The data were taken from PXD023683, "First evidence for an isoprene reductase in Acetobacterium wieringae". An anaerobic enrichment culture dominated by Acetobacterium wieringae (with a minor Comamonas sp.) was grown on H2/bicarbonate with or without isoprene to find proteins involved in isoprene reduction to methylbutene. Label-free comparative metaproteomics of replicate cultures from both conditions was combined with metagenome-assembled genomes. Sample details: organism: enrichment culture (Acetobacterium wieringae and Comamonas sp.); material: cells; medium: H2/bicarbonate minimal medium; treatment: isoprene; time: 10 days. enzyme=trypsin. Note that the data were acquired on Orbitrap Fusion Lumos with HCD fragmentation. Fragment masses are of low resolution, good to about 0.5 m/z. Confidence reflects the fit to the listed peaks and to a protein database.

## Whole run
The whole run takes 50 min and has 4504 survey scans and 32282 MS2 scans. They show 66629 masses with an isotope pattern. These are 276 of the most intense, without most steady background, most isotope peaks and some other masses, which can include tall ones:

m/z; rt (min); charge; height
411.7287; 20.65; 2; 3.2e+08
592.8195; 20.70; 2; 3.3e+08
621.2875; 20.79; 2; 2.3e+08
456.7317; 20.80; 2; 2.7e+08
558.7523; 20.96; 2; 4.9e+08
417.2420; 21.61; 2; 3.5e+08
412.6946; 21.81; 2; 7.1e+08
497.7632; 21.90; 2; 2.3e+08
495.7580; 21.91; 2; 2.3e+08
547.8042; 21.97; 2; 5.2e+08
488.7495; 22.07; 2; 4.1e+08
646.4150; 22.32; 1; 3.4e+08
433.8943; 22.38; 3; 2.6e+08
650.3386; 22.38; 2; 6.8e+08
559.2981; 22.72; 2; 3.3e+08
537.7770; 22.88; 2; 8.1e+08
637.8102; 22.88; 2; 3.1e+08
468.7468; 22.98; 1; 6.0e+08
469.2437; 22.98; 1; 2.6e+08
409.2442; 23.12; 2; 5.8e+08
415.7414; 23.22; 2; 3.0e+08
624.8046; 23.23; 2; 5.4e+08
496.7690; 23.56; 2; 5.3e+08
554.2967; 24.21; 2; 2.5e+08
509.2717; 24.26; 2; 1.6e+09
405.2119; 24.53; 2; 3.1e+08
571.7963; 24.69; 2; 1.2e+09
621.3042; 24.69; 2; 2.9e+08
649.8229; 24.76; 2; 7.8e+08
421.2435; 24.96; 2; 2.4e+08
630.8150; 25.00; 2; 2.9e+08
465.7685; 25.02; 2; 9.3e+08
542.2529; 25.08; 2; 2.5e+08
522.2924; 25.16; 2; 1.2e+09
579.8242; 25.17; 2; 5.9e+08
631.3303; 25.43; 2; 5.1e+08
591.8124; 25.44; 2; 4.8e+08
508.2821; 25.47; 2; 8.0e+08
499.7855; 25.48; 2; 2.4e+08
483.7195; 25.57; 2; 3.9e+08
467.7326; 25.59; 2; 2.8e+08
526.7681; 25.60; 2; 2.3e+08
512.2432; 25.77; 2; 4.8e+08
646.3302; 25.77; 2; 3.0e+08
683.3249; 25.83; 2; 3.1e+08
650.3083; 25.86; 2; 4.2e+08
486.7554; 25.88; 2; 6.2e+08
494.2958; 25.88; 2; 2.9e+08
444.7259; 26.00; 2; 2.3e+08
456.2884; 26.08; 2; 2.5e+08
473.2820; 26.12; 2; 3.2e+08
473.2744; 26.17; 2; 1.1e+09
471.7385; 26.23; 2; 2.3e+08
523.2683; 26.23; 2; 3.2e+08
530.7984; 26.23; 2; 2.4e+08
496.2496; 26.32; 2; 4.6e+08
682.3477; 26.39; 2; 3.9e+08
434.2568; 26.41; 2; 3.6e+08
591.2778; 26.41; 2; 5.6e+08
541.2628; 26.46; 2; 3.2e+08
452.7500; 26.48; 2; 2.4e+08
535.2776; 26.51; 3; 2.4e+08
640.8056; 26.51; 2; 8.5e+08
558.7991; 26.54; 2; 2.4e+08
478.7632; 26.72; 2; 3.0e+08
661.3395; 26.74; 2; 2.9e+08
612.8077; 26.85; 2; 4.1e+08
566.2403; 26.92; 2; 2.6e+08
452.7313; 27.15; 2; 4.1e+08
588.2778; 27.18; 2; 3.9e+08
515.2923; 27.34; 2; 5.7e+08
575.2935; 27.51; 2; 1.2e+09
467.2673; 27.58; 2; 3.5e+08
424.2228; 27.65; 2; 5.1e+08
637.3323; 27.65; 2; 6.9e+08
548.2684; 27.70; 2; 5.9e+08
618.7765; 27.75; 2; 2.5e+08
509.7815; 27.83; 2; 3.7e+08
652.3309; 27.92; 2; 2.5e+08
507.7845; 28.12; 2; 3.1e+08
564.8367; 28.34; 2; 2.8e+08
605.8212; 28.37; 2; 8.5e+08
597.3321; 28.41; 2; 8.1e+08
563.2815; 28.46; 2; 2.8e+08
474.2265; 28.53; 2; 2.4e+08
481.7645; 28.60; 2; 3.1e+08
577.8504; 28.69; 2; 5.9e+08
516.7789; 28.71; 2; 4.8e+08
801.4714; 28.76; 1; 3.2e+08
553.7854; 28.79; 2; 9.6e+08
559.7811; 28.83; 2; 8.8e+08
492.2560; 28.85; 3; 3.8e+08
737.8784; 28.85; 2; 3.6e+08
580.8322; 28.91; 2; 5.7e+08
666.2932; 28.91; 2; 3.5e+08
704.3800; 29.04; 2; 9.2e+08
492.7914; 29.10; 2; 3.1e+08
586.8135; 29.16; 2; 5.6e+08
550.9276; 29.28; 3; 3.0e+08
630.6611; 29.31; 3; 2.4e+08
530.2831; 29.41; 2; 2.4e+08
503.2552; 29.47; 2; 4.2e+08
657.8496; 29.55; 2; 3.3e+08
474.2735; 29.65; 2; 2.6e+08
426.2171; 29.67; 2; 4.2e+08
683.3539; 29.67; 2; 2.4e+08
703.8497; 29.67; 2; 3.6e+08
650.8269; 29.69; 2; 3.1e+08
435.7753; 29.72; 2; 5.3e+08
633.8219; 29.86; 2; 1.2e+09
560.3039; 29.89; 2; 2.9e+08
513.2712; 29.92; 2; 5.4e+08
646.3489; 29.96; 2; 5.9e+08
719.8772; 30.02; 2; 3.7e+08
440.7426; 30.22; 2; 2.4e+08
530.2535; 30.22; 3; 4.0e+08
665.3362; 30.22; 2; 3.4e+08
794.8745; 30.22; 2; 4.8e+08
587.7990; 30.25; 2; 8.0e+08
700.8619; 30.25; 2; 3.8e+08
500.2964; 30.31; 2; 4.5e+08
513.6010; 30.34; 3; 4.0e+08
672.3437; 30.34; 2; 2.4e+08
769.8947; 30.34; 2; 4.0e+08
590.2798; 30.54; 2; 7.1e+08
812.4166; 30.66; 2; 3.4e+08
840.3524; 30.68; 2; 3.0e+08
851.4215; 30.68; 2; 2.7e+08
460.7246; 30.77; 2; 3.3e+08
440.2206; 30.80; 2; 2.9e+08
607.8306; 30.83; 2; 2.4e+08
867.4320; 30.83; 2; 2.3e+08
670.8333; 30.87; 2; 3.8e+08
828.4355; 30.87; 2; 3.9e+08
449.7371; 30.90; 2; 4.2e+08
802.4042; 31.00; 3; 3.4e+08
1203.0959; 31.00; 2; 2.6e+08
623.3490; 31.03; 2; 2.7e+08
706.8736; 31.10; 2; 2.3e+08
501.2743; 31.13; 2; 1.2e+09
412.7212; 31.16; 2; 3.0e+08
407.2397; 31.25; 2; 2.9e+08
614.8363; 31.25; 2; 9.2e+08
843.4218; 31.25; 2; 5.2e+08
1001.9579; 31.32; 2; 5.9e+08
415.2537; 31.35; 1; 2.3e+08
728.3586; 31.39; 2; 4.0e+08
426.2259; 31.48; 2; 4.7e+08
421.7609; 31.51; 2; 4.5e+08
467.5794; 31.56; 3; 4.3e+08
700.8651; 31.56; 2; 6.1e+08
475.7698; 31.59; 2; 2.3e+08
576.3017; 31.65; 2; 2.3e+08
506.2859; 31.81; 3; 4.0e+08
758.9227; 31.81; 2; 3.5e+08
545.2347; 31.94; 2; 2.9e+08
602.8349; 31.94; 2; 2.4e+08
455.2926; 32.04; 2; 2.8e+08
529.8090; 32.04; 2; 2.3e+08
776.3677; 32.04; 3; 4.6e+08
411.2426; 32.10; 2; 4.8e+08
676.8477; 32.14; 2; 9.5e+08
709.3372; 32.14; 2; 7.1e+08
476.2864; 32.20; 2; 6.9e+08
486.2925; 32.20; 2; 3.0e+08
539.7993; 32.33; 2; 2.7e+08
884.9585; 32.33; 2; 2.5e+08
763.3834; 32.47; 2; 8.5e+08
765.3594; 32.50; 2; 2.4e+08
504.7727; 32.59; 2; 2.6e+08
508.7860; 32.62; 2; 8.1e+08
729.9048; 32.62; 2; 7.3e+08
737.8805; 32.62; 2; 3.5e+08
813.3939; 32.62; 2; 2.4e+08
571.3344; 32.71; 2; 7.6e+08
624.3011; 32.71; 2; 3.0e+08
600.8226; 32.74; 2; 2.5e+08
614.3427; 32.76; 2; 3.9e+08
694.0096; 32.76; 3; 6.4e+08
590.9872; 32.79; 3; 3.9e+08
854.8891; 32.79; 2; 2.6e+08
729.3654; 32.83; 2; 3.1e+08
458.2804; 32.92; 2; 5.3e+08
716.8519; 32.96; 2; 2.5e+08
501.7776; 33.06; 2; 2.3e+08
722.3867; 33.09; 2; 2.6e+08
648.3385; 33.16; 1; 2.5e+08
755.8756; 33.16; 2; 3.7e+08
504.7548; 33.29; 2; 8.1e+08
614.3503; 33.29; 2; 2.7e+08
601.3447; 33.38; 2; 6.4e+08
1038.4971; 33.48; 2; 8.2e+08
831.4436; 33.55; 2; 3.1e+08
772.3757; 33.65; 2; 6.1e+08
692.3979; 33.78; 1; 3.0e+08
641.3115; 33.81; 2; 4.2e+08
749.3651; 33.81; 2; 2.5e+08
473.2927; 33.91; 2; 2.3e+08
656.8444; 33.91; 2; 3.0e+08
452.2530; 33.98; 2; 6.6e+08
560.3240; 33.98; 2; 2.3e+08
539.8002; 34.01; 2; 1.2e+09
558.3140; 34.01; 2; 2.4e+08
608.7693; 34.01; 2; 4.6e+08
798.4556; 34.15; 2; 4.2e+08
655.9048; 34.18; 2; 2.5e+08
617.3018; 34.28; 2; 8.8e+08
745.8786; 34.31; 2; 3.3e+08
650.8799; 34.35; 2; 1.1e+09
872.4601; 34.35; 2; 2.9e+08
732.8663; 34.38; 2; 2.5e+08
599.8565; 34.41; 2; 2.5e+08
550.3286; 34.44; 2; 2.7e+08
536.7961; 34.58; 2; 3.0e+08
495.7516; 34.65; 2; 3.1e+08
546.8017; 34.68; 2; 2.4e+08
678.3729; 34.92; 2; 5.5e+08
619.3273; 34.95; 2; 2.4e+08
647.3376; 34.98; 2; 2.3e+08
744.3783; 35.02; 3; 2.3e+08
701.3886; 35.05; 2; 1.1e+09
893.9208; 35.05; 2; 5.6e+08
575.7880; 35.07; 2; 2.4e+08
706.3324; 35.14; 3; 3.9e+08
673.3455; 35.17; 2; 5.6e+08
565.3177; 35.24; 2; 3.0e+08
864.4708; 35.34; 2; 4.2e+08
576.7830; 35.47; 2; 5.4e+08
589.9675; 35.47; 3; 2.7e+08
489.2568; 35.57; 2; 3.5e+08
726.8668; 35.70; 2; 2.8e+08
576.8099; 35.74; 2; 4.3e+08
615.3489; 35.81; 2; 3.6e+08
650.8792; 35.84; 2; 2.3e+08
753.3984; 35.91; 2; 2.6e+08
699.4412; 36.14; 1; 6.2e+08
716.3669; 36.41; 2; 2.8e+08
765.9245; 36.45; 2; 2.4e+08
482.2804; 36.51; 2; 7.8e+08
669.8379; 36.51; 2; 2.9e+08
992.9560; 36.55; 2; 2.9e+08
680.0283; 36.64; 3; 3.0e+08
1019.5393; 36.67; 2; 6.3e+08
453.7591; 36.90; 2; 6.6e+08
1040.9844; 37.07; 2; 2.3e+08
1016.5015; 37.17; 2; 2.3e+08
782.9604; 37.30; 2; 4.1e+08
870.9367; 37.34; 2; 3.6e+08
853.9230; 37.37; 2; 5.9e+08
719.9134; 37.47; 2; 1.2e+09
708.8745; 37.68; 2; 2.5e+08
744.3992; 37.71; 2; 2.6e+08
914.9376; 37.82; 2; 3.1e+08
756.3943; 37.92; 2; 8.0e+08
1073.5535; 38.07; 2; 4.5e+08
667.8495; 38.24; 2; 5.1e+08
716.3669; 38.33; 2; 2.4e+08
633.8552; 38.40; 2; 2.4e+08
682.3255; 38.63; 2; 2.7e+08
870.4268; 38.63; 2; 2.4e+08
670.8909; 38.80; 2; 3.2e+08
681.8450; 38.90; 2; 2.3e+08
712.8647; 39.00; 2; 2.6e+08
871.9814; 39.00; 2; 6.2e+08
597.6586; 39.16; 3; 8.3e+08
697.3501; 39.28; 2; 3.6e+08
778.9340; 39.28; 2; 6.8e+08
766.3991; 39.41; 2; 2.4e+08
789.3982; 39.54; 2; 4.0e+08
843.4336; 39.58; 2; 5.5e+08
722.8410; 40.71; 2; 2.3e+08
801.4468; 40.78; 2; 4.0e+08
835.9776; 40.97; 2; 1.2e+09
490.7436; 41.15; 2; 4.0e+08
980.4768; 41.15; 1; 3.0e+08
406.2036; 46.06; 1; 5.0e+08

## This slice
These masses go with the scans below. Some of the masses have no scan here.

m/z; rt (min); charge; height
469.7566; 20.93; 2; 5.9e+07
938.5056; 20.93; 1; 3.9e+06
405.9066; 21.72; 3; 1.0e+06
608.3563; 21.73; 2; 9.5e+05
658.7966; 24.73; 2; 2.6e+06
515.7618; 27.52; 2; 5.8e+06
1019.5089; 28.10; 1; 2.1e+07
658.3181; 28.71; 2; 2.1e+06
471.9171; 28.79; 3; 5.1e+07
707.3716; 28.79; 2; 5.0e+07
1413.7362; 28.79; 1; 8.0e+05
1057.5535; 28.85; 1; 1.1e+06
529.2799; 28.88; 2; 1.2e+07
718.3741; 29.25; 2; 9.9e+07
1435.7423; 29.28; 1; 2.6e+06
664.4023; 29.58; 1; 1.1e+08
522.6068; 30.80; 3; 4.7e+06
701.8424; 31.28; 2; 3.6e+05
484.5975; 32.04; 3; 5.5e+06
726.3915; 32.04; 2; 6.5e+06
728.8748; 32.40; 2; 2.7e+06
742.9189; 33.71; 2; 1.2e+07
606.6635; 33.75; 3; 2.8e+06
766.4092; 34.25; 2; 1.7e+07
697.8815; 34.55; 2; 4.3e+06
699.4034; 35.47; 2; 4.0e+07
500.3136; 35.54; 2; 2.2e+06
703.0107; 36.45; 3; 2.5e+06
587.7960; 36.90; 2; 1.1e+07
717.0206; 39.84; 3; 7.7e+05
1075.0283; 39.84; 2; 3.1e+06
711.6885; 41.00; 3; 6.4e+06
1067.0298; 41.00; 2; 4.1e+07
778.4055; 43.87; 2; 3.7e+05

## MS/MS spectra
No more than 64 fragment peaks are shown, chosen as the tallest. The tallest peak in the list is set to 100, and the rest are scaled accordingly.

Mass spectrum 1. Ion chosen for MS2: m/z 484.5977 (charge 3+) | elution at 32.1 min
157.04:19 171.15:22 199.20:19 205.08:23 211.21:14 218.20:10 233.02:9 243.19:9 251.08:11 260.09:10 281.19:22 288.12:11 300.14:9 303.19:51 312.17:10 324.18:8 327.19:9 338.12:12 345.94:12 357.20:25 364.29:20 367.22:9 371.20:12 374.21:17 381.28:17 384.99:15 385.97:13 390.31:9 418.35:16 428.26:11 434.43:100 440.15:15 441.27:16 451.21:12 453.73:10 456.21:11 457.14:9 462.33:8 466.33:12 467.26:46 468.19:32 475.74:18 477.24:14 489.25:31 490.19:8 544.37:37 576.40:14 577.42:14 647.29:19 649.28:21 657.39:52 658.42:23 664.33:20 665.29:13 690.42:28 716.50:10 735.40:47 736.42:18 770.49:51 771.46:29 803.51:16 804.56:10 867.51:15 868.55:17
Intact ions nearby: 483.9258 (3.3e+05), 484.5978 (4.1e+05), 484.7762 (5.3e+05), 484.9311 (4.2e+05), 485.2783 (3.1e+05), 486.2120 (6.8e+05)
Assigned peaks:
- 303.19: y2
- 418.35: y3
- 489.25: y4
- 649.28: y5
- 364.29: b3
- 477.24: b4
- 576.40: b5
- 690.42: b6
- 345.94: b6(2+)
- 803.51: b7
- 199.20: a2
- 490.19: y4 iso1
- 804.56: b7 iso1
Rank 1: ILHIVNLC[+57.0215]ADQR 0.99

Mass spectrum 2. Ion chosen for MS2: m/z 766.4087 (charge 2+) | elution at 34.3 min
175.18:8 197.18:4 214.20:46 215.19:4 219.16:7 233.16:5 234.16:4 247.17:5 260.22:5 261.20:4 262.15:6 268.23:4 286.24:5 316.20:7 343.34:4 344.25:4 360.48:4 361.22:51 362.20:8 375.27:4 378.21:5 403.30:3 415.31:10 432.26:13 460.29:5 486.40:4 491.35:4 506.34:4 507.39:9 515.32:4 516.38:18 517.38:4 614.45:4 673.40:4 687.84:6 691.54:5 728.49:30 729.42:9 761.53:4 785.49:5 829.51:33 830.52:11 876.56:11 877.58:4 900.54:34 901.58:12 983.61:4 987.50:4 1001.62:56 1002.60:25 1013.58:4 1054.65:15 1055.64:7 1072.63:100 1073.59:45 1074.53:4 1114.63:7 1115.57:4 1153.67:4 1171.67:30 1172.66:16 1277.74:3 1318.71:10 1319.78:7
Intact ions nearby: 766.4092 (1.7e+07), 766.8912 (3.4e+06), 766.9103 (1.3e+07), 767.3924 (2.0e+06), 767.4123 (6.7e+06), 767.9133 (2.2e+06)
Assigned peaks:
- 175.18: y1
- 403.30: y3
- 516.38: y4
- 728.49: y6
- 829.51: y7
- 415.31: y7(2+)
- 900.54: y8
- 1001.62: y9
- 1072.63: y10
- 1171.67: y11
- 1318.71: y12
- 214.20: b2
- 361.22: b3
- 460.29: b4
- 901.58: b9
- 286.24: y2-H2O
- 983.61: y9-H2O
- 1054.65: y10-H2O
- 1153.67: y11-H2O
- 197.18: b2-NH3
- 343.34: b3-H2O
- 432.26: a4
- 362.20: b3 iso1
- 517.38: y4 iso1
- 729.42: y6 iso1
- 830.52: y7 iso1
- 1002.60: y9 iso1
- 1073.59: y10 iso1
- 1172.66: y11 iso1
- 1319.78: y12 iso1
Rank 1: VNFVATATPDIVER 0.99

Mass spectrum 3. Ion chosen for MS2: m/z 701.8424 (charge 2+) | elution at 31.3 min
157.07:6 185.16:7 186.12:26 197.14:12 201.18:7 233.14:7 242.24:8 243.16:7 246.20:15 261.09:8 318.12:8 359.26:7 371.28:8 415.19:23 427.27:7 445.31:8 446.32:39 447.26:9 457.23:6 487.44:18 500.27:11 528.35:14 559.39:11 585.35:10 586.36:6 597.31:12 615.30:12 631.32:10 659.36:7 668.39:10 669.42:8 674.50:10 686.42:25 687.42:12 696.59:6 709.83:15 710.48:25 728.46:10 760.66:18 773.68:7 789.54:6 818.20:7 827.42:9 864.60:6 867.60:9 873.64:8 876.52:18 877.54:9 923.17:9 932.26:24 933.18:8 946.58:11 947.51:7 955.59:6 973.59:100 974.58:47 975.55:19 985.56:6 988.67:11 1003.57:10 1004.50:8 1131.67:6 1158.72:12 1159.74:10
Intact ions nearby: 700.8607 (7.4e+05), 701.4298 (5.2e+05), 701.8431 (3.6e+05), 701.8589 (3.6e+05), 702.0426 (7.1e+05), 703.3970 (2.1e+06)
Assigned peaks: -
Rank 1: none found

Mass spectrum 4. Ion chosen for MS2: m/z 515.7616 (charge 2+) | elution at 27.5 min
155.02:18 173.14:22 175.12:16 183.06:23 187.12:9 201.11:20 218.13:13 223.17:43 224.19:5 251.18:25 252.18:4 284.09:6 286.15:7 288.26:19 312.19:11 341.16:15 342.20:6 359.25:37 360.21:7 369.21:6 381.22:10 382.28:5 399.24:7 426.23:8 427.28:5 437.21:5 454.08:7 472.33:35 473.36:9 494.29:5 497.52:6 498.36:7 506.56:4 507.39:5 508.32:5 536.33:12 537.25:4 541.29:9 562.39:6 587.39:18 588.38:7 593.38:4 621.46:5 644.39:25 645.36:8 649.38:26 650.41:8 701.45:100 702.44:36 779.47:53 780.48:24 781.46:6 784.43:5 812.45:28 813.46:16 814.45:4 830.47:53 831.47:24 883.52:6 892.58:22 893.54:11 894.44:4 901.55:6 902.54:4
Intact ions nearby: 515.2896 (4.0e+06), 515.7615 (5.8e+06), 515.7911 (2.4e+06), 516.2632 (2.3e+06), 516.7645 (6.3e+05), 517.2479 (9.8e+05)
Assigned peaks:
- 175.12: y1
- 288.26: y2
- 359.25: y3
- 472.33: y4
- 587.39: y5
- 644.39: y6
- 701.45: y7
- 830.47: y8
- 901.55: y9
- 201.11: b2
- 341.16: y3-H2O
- 812.45: y8-H2O
- 883.52: y9-H2O
- 183.06: b2-H2O
- 312.19: b3-H2O
- 369.21: b4-H2O
- 426.23: b5-H2O
- 541.29: b6-H2O
- 173.14: a2
- 360.21: y3 iso1
- 473.36: y4 iso1
- 588.38: y5 iso1
- 645.36: y6 iso1
- 702.44: y7 iso1
- 831.47: y8 iso1
- 902.54: y9 iso1
Rank 1: EAEGGDLALR 0.99

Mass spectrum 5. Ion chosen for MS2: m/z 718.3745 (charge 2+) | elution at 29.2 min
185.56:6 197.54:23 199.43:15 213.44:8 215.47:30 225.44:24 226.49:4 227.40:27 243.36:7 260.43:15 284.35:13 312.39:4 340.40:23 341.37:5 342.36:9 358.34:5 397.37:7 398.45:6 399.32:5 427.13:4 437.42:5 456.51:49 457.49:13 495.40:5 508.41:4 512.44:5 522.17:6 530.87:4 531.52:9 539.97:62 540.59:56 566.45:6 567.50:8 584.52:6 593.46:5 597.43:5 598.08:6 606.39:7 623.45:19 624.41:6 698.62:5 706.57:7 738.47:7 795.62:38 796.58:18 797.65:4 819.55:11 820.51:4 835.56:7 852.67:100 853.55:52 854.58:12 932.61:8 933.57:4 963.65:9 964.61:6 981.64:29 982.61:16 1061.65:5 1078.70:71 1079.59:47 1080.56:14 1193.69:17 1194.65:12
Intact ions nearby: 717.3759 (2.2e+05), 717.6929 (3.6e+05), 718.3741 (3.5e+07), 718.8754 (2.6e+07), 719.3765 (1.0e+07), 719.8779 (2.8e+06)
Assigned peaks:
- 260.43: y2
- 456.51: y4
- 584.52: y5
- 698.62: y6
- 795.62: y7
- 852.67: y8
- 981.64: y9
- 1078.70: y10
- 539.97: y10(2+)
- 1193.69: y11
- 597.43: y11(2+)
- 358.34: b3
- 738.47: b7
- 342.36: y3-NH3
- 567.50: y5-NH3
- 963.65: y9-H2O
- 1061.65: y10-NH3
- 340.40: b3-H2O
- 437.42: b4-H2O
- 623.45: b6-H2O
- 215.47: a2
- 457.49: y4 iso1
- 796.58: y7 iso1
- 853.55: y8 iso1
- 982.61: y9 iso1
- 1079.59: y10 iso1
- 1194.65: y11 iso1
Rank 1: ELDPEGPNQPVIK 0.99

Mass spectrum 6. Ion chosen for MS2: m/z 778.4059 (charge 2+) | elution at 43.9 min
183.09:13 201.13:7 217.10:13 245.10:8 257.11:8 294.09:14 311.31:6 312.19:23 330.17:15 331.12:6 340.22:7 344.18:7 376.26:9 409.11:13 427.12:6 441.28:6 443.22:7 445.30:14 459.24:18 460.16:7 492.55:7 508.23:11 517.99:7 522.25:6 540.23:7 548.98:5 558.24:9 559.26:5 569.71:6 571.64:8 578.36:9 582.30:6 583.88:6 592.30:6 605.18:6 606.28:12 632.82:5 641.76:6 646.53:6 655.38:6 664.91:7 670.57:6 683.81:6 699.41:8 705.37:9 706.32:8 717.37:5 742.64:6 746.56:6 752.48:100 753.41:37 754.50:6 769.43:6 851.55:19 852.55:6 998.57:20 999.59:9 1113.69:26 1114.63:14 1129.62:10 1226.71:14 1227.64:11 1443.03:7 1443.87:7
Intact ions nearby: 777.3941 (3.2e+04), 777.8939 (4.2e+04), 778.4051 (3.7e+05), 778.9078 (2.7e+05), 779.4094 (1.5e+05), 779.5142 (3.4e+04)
Assigned peaks:
- 294.09: y2
- 409.11: y3
- 508.23: y4
- 655.38: y5
- 752.48: y6
- 851.55: y7
- 998.57: y8
- 1113.69: y9
- 1226.71: y10
- 201.13: b2
- 330.17: b3
- 443.22: b4
- 558.24: b5
- 705.37: b6
- 183.09: b2-H2O
- 312.19: b3-H2O
- 540.23: b5-H2O
- 1129.62: b10-H2O
- 769.43: prec-H2O(2+)
- 753.41: y6 iso1
- 852.55: y7 iso1
- 999.59: y8 iso1
- 1114.63: y9 iso1
- 1227.64: y10 iso1
Rank 1: ISELDFVPFVDFK 0.99

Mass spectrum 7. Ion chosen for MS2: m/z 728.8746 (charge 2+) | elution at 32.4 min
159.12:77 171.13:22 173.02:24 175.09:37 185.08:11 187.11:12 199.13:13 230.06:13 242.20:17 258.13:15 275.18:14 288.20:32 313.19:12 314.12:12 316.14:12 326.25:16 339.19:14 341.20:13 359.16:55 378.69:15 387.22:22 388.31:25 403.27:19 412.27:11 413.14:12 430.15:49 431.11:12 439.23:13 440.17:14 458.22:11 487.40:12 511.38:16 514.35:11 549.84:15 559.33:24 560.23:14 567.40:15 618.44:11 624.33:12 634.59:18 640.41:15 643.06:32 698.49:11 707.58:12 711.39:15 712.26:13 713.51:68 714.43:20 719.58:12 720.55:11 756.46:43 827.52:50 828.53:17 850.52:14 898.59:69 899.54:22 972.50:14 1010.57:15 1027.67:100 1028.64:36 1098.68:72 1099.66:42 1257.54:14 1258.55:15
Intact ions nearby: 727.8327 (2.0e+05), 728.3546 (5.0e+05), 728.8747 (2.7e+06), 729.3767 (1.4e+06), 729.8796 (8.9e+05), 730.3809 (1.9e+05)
Assigned peaks:
- 275.18: y2
- 388.31: y3
- 487.40: y4
- 713.51: y6
- 827.52: y7
- 898.59: y8
- 1027.67: y9
- 514.35: y9(2+)
- 1098.68: y10
- 549.84: y10(2+)
- 643.06: y11(2+)
- 173.02: b1
- 359.16: b2
- 430.15: b3
- 559.33: b4
- 1010.57: y9-NH3
- 341.20: b2-H2O
- 412.27: b3-H2O
- 159.12: W immonium
- 431.11: b3 iso1
- 714.43: y6 iso1
- 828.53: y7 iso1
- 899.54: y8 iso1
- 1028.64: y9 iso1
- 1099.66: y10 iso1
Rank 1: [+43.0058]-EWAEANPEVLKK 0.85

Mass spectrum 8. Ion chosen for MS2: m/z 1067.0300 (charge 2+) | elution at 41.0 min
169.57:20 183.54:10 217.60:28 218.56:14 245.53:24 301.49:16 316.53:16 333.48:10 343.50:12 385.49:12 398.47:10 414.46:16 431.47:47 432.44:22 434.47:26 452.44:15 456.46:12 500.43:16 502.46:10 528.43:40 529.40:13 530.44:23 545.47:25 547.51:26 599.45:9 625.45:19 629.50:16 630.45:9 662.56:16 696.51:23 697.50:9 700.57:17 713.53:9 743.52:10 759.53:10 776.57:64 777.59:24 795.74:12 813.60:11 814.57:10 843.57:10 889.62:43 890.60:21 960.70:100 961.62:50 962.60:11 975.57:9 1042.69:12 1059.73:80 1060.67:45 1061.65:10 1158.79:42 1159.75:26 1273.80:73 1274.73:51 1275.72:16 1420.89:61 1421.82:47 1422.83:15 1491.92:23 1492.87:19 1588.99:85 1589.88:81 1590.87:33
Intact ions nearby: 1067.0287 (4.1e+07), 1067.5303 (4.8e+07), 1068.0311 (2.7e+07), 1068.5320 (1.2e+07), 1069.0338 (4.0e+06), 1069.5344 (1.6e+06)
Assigned peaks:
- 333.48: y3
- 434.47: y4
- 547.51: y5
- 662.56: y6
- 776.57: y7
- 889.62: y8
- 960.70: y9
- 1059.73: y10
- 1158.79: y11
- 1273.80: y12
- 1420.89: y13
- 1491.92: y14
- 1588.99: y15
- 431.47: b4
- 545.47: b5
- 713.53: b7
- 975.57: b9
- 759.53: y7-NH3
- 1042.69: y10-NH3
- 528.43: b5-NH3
- 625.45: b6-NH3
- 696.51: b7-NH3
- 843.57: b8-NH3
- 530.44: y5-NH3 or y10(2+)
- 529.40: b5-NH3 iso1
- 697.50: b7-NH3 iso1
- 777.59: y7 iso1
- 890.60: y8 iso1
- 961.62: y9 iso1
- 1060.67: y10 iso1
- 1159.75: y11 iso1
- 1274.73: y12 iso1
- 1421.82: y13 iso1
- 1492.87: y14 iso1
- 1589.88: y15 iso1
Rank 1: LMADNPAFDVVAINDLTDAK 0.99

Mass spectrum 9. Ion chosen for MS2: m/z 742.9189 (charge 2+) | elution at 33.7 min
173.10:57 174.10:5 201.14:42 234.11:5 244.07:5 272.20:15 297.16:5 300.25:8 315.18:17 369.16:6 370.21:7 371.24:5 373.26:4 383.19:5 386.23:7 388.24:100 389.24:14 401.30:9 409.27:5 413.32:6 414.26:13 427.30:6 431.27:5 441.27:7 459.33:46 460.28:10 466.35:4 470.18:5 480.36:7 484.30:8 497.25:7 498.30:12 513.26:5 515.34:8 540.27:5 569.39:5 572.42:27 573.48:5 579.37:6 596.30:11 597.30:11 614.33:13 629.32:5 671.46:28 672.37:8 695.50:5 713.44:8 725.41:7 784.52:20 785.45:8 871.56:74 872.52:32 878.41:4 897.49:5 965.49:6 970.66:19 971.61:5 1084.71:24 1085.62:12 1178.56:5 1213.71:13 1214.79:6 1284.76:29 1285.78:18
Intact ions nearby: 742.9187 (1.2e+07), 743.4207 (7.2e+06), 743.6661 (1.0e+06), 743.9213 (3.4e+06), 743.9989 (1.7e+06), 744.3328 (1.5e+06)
Assigned peaks:
- 234.11: y2
- 388.24: y4
- 459.33: y5
- 572.42: y6
- 671.46: y7
- 784.52: y8
- 871.56: y9
- 970.66: y10
- 1084.71: y11
- 1213.71: y12
- 1284.76: y13
- 201.14: b2
- 272.20: b3
- 401.30: b4
- 515.34: b5
- 614.33: b6
- 370.21: y4-H2O
- 441.27: y5-H2O
- 383.19: b4-H2O
- 497.25: b5-H2O
- 498.30: b5-NH3
- 596.30: b6-H2O
- 597.30: b6-NH3
- 173.10: a2
- 373.26: a4
- 389.24: y4 iso1
- 460.28: y5 iso1
- 573.48: y6 iso1
- 672.37: y7 iso1
- 785.45: y8 iso1
- 872.52: y9 iso1
- 971.61: y10 iso1
- 1085.62: y11 iso1
- 1214.79: y12 iso1
- 1285.78: y13 iso1
Rank 1: TVAENVSLVIAPGSK 0.99

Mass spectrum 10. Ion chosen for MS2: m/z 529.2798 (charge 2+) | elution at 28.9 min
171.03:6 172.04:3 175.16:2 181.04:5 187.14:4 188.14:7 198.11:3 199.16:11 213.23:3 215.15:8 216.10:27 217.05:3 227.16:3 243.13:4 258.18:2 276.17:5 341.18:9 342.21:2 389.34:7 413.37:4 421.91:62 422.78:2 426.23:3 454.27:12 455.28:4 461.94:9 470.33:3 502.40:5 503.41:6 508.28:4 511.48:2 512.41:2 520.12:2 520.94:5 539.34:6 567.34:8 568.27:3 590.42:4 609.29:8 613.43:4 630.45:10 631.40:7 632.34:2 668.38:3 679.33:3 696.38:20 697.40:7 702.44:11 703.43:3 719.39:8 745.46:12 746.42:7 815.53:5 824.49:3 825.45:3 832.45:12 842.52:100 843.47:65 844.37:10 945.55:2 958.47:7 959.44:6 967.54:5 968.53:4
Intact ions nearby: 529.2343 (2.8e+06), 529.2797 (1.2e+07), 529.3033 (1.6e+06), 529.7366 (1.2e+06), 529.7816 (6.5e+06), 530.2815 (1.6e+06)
Assigned peaks:
- 276.17: y2
- 389.34: y3
- 502.40: y4
- 630.45: y5
- 745.46: y6
- 842.52: y7
- 421.91: y7(2+)
- 216.10: b2
- 258.18: y2-H2O
- 613.43: y5-NH3
- 824.49: y7-H2O
- 198.11: b2-H2O
- 199.16: b2-NH3
- 539.34: b5-NH3
- 188.14: a2
- 746.42: y6 iso1
- 843.47: y7 iso1
Rank 1: TNPDQLLEK 0.99

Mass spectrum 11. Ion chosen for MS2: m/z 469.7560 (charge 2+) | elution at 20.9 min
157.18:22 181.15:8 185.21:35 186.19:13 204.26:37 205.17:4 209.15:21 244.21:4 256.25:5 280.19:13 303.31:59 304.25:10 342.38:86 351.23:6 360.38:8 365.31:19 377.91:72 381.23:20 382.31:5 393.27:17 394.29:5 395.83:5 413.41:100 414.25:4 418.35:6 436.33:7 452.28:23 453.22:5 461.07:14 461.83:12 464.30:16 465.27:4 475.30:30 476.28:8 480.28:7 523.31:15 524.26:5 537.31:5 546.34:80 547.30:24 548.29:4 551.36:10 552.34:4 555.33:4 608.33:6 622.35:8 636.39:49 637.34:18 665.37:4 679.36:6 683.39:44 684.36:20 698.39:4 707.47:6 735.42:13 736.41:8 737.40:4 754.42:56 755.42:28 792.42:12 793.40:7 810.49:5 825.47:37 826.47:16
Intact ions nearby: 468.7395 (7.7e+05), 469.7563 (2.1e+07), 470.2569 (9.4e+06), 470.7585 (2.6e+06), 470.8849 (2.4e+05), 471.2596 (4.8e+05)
Assigned peaks:
- 204.26: y2
- 303.31: y3
- 418.35: y4
- 475.30: y5
- 546.34: y6
- 683.39: y7
- 342.38: y7(2+)
- 754.42: y8
- 377.91: y8(2+)
- 825.47: y9
- 413.41: y9(2+)
- 185.21: b2
- 256.25: b3
- 393.27: b4
- 464.30: b5
- 636.39: b7
- 735.42: b8
- 792.42: b9
- 665.37: y7-H2O
- 157.18: a2
- 365.31: a4
- 436.33: a5
- 608.33: a7
- 707.47: a8
- 461.07: prec-H2O(2+)
- 394.29: b4 iso1
- 465.27: b5 iso1
- 476.28: y5 iso1
- 547.30: y6 iso1
- 637.34: b7 iso1
- 684.36: y7 iso1
- 755.42: y8 iso1
- 793.40: b9 iso1
- 826.47: y9 iso1
Rank 1: IAAHAGDVGK 0.99

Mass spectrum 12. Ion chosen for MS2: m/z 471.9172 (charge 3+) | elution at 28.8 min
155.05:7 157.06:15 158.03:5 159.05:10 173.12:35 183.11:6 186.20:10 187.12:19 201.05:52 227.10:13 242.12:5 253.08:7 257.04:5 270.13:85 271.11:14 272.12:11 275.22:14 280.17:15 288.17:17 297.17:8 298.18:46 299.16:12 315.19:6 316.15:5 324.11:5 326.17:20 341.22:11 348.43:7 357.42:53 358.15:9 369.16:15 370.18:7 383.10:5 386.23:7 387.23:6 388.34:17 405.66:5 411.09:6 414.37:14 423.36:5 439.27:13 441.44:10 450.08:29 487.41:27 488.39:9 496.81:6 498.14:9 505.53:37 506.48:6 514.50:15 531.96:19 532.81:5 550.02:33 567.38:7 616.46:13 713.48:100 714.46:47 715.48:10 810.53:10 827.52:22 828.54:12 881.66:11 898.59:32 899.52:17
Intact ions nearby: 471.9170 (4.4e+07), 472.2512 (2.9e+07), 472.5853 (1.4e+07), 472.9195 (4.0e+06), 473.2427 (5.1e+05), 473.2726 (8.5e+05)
Against scan 7, the neutral mass is about 43.00 Da lighter. Shared peaks include that scan's y2, y3, y4, y6, y7, y8, y9(2+) and y10(2+). Shifted by that mass: that scan's b3 to 387.23.
Assigned peaks:
- 275.22: y2
- 388.34: y3
- 487.41: y4
- 616.46: y5
- 713.48: y6
- 357.42: y6(2+)
- 827.52: y7
- 414.37: y7(2+)
- 898.59: y8
- 450.08: y8(2+)
- 514.50: y9(2+)
- 550.02: y10(2+)
- 387.23: b3
- 348.43: y6-H2O(2+)
- 810.53: y7-NH3
- 298.18: b2-H2O
- 369.16: b3-H2O
- 498.14: b4-H2O
- 288.17: a2
- 159.05: W immonium
- 488.39: y4 iso1
- 714.46: y6 iso1
- 828.54: y7 iso1
- 899.52: y8 iso1
Rank 1: EWAEANPEVLKK 0.99

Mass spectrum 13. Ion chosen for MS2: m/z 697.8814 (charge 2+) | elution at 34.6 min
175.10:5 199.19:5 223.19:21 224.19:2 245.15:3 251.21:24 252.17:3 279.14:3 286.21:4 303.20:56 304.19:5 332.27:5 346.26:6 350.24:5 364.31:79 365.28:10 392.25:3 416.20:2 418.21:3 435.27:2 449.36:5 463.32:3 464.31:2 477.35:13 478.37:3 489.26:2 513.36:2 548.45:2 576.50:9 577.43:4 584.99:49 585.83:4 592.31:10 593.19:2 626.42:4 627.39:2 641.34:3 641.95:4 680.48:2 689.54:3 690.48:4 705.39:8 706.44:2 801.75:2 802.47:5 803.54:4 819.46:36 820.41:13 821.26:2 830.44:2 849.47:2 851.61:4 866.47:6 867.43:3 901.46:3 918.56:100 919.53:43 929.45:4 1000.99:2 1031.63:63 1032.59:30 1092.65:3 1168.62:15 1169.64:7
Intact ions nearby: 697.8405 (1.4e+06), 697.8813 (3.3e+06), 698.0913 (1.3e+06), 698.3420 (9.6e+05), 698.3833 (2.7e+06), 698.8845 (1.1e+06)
Against scan 1, the neutral mass is about 57.02 Da lighter. The peaks in common include that scan's b3, b4, b5, b6, b7, y2, y3 and y4. Moved by the same mass: scan 1's y5 to 592.31.
Assigned peaks:
- 175.10: y1
- 303.20: y2
- 418.21: y3
- 489.26: y4
- 592.31: y5
- 705.39: y6
- 819.46: y7
- 918.56: y8
- 1031.63: y9
- 1168.62: y10
- 584.99: y10(2+)
- 364.31: b3
- 477.35: b4
- 576.50: b5
- 690.48: b6
- 803.54: b7
- 1092.65: b10
- 286.21: y2-NH3
- 802.47: y7-NH3
- 901.46: y8-NH3
- 346.26: b3-H2O
- 199.19: a2
- 449.36: a4
- 548.45: a5
- 365.28: b3 iso1
- 478.37: b4 iso1
- 577.43: b5 iso1
- 593.19: y5 iso1
- 706.44: y6 iso1
- 820.41: y7 iso1
- 919.53: y8 iso1
- 1032.59: y9 iso1
- 1169.64: y10 iso1
Rank 1: ILHIVNLCADQR 0.99

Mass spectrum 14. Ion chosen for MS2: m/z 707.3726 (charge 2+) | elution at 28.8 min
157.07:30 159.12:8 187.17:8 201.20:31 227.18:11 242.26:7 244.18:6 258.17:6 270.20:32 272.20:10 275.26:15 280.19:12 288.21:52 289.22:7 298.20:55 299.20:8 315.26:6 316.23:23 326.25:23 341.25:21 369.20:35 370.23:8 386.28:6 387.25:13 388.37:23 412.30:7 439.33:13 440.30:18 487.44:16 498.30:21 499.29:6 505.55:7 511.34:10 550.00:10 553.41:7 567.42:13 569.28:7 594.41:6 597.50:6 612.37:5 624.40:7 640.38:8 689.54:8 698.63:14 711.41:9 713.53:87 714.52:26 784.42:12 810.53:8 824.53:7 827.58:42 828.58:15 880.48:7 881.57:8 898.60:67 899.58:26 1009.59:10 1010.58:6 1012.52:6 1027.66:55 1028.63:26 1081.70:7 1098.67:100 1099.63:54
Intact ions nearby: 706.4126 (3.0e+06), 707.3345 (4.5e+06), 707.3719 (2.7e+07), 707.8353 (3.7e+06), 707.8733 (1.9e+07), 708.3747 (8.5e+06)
Same neutral mass as scan 12, in a different charge state and at about the same time. Recurring here: scan 12's b3, y2, y3, y4, y6, y7, y8 and y10(2+).
Assigned peaks:
- 275.26: y2
- 388.37: y3
- 487.44: y4
- 713.53: y6
- 827.58: y7
- 898.60: y8
- 1027.66: y9
- 1098.67: y10
- 550.00: y10(2+)
- 316.23: b2
- 387.25: b3
- 258.17: y2-NH3
- 810.53: y7-NH3
- 881.57: y8-NH3
- 1081.70: y10-NH3
- 298.20: b2-H2O
- 369.20: b3-H2O
- 498.30: b4-H2O
- 569.28: b5-H2O
- 288.21: a2
- 1009.59: b9-NH3 or y9-H2O
- 698.63: prec-H2O(2+)
- 159.12: W immonium
- 370.23: b3-H2O iso1
- 714.52: y6 iso1
- 828.58: y7 iso1
- 899.58: y8 iso1
- 1028.63: y9 iso1
- 1099.63: y10 iso1
Rank 1: EWAEANPEVLKK 0.99

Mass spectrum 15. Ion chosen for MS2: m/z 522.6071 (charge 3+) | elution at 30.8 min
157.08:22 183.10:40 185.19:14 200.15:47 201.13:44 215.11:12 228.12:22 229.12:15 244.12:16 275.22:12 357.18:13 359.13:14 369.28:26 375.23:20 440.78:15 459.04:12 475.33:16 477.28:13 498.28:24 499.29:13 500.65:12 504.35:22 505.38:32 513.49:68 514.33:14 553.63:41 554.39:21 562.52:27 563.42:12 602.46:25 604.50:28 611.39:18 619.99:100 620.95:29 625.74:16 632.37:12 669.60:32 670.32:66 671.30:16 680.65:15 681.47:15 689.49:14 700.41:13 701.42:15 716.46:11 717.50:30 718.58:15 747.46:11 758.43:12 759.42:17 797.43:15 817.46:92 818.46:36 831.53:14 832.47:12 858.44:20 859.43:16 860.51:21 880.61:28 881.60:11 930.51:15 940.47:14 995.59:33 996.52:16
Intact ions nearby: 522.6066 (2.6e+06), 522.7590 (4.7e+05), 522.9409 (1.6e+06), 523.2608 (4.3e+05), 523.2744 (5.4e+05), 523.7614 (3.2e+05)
Assigned peaks:
- 275.22: y2
- 475.33: y4
- 604.50: y5
- 717.50: y6
- 880.61: y7
- 995.59: y8
- 498.28: y8(2+)
- 562.52: y9(2+)
- 619.99: y10(2+)
- 669.60: y11(2+)
- 718.58: y6 iso1
- 881.60: y7 iso1
- 996.52: y8 iso1
Rank 1: EVVDQDYLESIKK 0.99

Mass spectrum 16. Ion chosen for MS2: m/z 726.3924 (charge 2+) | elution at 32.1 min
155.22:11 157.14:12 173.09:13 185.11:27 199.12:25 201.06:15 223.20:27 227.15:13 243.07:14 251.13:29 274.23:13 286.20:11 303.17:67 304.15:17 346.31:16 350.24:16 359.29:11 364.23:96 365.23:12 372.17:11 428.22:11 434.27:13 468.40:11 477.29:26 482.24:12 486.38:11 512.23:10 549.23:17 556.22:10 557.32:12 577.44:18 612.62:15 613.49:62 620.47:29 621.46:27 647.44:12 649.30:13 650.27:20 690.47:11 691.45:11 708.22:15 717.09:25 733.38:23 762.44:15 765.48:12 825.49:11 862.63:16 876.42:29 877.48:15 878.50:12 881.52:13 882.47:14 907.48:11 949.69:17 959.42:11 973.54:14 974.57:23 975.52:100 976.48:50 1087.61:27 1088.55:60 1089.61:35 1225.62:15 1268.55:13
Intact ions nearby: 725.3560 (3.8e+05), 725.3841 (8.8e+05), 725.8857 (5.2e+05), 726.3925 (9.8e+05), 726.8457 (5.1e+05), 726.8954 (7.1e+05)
Same neutral mass as scan 1, in a different charge state and at about the same time. Shared peaks include that scan's b3, b4, b6, y2 and y5.
Assigned peaks:
- 303.17: y2
- 649.30: y5
- 762.44: y6
- 876.42: y7
- 975.52: y8
- 1088.55: y9
- 1225.62: y10
- 613.49: y10(2+)
- 227.15: b2
- 364.23: b3
- 477.29: b4
- 690.47: b6
- 157.14: y1-H2O
- 346.31: b3-H2O
- 199.12: a2
- 365.23: b3 iso1
- 877.48: y7 iso1
- 976.48: y8 iso1
- 1089.61: y9 iso1
Rank 1: ILHIVNLC[+57.0215]ADQR 0.99

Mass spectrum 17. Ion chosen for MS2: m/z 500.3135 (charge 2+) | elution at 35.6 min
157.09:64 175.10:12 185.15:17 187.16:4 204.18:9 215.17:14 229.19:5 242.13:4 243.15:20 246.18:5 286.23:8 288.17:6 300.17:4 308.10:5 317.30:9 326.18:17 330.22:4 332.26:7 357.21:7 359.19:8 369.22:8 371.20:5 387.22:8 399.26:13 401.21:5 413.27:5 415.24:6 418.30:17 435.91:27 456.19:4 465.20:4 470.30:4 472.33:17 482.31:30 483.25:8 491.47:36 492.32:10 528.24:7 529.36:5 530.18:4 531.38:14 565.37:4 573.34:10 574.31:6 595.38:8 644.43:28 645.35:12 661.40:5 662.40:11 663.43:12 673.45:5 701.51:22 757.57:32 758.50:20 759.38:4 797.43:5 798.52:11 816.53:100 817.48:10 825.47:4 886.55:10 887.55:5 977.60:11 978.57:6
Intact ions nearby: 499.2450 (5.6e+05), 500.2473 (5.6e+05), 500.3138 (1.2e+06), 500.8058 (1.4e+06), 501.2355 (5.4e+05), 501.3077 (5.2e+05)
Assigned peaks:
- 175.10: y1
- 246.18: y2
- 359.19: y3
- 472.33: y4
- 573.34: y5
- 644.43: y6
- 757.57: y7
- 886.55: y8
- 243.15: b2
- 528.24: b5
- 825.47: b8
- 157.09: y1-H2O
- 229.19: y2-NH3
- 215.17: a2
- 399.26: a4
- 491.47: prec-H2O(2+)
- 645.35: y6 iso1
- 758.50: y7 iso1
- 887.55: y8 iso1
Rank 1: IEIATIIAR 0.99

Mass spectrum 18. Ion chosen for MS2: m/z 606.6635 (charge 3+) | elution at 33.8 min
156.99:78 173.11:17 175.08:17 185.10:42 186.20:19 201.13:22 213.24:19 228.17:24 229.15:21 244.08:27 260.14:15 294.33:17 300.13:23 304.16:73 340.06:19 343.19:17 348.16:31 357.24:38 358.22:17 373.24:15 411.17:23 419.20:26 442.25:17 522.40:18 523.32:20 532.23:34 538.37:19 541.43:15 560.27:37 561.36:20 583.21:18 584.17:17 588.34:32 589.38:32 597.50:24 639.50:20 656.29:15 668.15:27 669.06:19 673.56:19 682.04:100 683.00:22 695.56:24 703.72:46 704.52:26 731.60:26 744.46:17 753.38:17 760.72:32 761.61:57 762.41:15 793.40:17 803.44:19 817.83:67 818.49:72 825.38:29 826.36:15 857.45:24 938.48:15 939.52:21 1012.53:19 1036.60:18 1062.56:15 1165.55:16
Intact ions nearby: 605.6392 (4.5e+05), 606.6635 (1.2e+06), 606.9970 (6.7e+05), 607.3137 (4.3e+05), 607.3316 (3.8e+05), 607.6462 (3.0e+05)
Assigned peaks:
- 348.16: y3
- 560.27: y5
- 825.38: y7
- 938.48: y8
- 682.04: y12(2+)
- 731.60: y13(2+)
- 228.17: b2
- 357.24: b3
- 793.40: b14(2+)
- 826.36: y7 iso1
Rank 1: INEVPTLLLHQPDNSK 0.99

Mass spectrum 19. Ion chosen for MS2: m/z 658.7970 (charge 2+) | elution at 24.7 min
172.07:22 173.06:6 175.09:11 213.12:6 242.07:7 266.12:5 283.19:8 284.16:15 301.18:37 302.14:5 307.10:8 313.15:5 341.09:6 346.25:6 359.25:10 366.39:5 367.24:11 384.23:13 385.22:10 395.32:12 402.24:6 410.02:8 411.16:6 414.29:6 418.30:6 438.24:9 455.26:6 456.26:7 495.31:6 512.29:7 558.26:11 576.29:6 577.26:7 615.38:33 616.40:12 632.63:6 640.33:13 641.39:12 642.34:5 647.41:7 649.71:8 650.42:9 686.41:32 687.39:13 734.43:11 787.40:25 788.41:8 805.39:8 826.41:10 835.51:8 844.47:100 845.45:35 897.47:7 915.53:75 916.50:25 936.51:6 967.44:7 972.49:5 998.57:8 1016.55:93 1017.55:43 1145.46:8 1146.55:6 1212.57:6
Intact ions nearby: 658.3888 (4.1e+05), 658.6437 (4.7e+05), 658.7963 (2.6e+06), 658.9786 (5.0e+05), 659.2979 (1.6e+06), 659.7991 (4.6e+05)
Assigned peaks:
- 175.09: y1
- 395.32: y3
- 558.26: y4
- 615.38: y5
- 686.41: y6
- 787.40: y7
- 844.47: y8
- 915.53: y9
- 1016.55: y10
- 1145.46: y11
- 172.07: b2
- 301.18: b3
- 402.24: b4
- 826.41: y8-H2O
- 897.47: y9-H2O
- 998.57: y10-H2O
- 283.19: b3-H2O
- 284.16: b3-NH3
- 384.23: b4-H2O
- 455.26: b5-H2O
- 456.26: b5-NH3
- 512.29: b6-H2O
- 649.71: prec-H2O(2+)
- 616.40: y5 iso1
- 687.39: y6 iso1
- 788.41: y7 iso1
- 845.45: y8 iso1
- 916.50: y9 iso1
- 1017.55: y10 iso1
- 1146.55: y11 iso1
Rank 1: NGETAGTAGYGYR 0.99

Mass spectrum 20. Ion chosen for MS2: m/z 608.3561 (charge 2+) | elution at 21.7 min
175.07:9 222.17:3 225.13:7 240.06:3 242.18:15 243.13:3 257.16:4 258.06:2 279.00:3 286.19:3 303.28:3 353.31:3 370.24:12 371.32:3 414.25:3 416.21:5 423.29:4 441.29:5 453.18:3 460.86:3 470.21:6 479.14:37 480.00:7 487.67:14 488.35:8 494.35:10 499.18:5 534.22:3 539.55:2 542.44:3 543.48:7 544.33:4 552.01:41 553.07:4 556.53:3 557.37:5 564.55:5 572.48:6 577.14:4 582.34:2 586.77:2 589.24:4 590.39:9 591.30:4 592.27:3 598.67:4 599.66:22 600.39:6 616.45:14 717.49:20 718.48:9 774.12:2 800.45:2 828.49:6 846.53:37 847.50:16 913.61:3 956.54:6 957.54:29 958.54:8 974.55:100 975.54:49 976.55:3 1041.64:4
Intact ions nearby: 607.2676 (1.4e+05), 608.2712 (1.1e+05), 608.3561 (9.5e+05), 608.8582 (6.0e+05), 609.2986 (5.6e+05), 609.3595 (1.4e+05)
Assigned peaks:
- 175.07: y1
- 303.28: y2
- 416.21: y3
- 616.45: y5
- 717.49: y6
- 846.53: y7
- 974.55: y8
- 487.67: y8(2+)
- 552.01: y9(2+)
- 242.18: b2
- 370.24: b3
- 600.39: b5
- 800.45: b7
- 913.61: b8
- 1041.64: b9
- 286.19: y2-NH3
- 828.49: y7-H2O
- 956.54: y8-H2O
- 957.54: y8-NH3
- 225.13: b2-NH3
- 353.31: b3-NH3
- 582.34: b5-H2O
- 599.66: prec-H2O(2+)
- 371.32: b3 iso1
- 718.48: y6 iso1
- 847.50: y7 iso1
- 958.54: y8-NH3 iso1
- 975.54: y8 iso1
Rank 1: LKQETEALKR 0.99

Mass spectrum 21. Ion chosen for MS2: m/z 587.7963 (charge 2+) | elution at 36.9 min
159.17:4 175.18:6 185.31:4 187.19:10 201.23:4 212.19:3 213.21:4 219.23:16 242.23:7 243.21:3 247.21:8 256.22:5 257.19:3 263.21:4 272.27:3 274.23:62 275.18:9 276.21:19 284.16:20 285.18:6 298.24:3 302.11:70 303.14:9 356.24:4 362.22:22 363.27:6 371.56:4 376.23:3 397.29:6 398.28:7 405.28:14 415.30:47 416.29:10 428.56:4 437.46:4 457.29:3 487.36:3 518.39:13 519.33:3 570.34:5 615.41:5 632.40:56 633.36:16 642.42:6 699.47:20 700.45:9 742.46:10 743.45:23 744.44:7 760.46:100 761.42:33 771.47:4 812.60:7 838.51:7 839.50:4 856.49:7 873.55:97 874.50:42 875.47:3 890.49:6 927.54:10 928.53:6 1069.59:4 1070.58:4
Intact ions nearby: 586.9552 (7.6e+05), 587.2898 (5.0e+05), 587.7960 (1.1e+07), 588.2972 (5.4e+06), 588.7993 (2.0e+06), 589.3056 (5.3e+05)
Assigned peaks:
- 175.18: y1
- 276.21: y2
- 405.28: y3
- 518.39: y4
- 632.40: y5
- 760.46: y6
- 873.55: y7
- 437.46: y7(2+)
- 302.11: b2
- 415.30: b3
- 615.41: y5-NH3
- 743.45: y6-NH3
- 856.49: y7-NH3
- 284.16: b2-H2O
- 397.29: b3-H2O
- 274.23: a2
- 742.46: y6-H2O or a6
- 159.17: W immonium
- 416.29: b3 iso1
- 519.33: y4 iso1
- 633.36: y5 iso1
- 744.44: y6-NH3 iso1
- 761.42: y6 iso1
- 874.50: y7 iso1
Rank 1: DWLQNLETR 0.99

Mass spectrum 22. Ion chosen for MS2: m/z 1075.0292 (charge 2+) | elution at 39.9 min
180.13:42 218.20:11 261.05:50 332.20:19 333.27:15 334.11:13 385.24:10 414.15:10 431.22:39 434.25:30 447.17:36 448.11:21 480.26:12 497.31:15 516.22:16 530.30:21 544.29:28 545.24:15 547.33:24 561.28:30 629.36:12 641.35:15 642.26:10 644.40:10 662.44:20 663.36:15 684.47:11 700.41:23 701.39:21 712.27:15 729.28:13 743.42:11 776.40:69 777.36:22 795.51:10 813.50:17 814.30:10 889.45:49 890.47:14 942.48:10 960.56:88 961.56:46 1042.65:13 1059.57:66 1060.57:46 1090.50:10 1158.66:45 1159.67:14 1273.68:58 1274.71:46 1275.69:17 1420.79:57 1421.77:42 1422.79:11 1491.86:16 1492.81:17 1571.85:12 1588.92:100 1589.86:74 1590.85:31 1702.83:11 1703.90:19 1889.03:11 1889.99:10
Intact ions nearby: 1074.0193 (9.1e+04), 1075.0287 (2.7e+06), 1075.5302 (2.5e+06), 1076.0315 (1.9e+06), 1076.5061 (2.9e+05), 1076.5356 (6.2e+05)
Relative to scan 8, the neutral mass is about 16.00 Da heavier. Recurring here: that scan's y8, y9, y10, y11, y12, y13, y14 and y15. Moved by the same mass: that scan's b4 to 447.17, b5 to 561.28, b7 to 729.28.
Assigned peaks:
- 218.20: y2
- 434.25: y4
- 547.33: y5
- 662.44: y6
- 776.40: y7
- 889.45: y8
- 960.56: y9
- 1059.57: y10
- 1158.66: y11
- 1273.68: y12
- 1420.79: y13
- 1491.86: y14
- 1588.92: y15
- 1702.83: y16
- 1889.03: y18
- 261.05: b2
- 332.20: b3
- 447.17: b4
- 561.28: b5
- 729.28: b7
- 1090.50: b10
- 644.40: y6-H2O
- 942.48: y9-H2O
- 1042.65: y10-NH3
- 1571.85: y15-NH3
- 544.29: b5-NH3
- 641.35: b6-NH3
- 712.27: b7-NH3
- 530.30: y5-NH3 or y10(2+)
- 777.36: y7 iso1
- 890.47: y8 iso1
- 961.56: y9 iso1
- 1060.57: y10 iso1
- 1159.67: y11 iso1
- 1274.71: y12 iso1
- 1421.77: y13 iso1
- 1492.81: y14 iso1
- 1589.86: y15 iso1
- 1889.99: y18 iso1
Rank 1: LM[+15.9949]ADNPAFDVVAINDLTDAK 0.99

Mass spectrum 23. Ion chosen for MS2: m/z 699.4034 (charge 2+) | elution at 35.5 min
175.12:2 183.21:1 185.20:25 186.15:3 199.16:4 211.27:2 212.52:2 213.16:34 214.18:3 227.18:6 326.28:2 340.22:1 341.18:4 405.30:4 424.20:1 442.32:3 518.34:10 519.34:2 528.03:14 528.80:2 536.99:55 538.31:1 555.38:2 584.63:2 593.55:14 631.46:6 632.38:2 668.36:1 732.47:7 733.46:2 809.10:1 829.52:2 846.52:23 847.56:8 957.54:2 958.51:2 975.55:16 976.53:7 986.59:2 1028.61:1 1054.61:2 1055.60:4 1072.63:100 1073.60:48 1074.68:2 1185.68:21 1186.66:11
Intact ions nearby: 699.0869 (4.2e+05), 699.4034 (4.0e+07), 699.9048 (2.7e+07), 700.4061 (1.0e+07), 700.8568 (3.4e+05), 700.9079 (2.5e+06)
Assigned peaks:
- 175.12: y1
- 518.34: y4
- 631.46: y5
- 732.47: y6
- 846.52: y7
- 975.55: y8
- 1072.63: y9
- 536.99: y9(2+)
- 1185.68: y10
- 593.55: y10(2+)
- 213.16: b2
- 326.28: b3
- 829.52: y7-NH3
- 957.54: y8-H2O
- 958.51: y8-NH3
- 1054.61: y9-H2O
- 1055.60: y9-NH3
- 528.03: y9-H2O(2+)
- 185.20: a2
- 519.34: y4 iso1
- 632.38: y5 iso1
- 733.46: y6 iso1
- 847.56: y7 iso1
- 1073.60: y9 iso1
- 1186.66: y10 iso1
Rank 1: VILPENTILTER 0.99

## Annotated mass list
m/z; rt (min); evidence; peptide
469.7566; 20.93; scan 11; IAAHAGDVGK
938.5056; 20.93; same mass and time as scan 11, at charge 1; IAAHAGDVGK
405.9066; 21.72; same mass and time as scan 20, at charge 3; LKQETEALKR
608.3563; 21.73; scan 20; LKQETEALKR
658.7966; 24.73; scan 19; NGETAGTAGYGYR
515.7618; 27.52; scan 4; EAEGGDLALR
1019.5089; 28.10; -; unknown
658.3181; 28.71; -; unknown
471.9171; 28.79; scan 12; EWAEANPEVLKK
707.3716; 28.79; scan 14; EWAEANPEVLKK
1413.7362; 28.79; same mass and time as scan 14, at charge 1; EWAEANPEVLKK
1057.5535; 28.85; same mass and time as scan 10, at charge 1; TNPDQLLEK
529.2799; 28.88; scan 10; TNPDQLLEK
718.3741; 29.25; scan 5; ELDPEGPNQPVIK
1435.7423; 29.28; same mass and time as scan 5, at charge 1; ELDPEGPNQPVIK
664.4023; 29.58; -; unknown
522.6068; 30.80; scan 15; EVVDQDYLESIKK
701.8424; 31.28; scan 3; unknown
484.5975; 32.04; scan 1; ILHIVNLC[+57.0215]ADQR
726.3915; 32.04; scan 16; ILHIVNLC[+57.0215]ADQR
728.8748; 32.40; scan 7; [+43.0058]-EWAEANPEVLKK
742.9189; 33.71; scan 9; TVAENVSLVIAPGSK
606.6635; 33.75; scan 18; INEVPTLLLHQPDNSK
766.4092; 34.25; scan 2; VNFVATATPDIVER
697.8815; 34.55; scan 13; ILHIVNLCADQR
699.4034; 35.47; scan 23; VILPENTILTER
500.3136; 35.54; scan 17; IEIATIIAR
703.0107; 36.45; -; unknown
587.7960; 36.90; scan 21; DWLQNLETR
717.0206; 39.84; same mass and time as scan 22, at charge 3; LM[+15.9949]ADNPAFDVVAINDLTDAK
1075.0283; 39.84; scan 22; LM[+15.9949]ADNPAFDVVAINDLTDAK
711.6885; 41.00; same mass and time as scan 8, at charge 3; LMADNPAFDVVAINDLTDAK
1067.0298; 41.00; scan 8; LMADNPAFDVVAINDLTDAK
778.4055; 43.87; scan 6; ISELDFVPFVDFK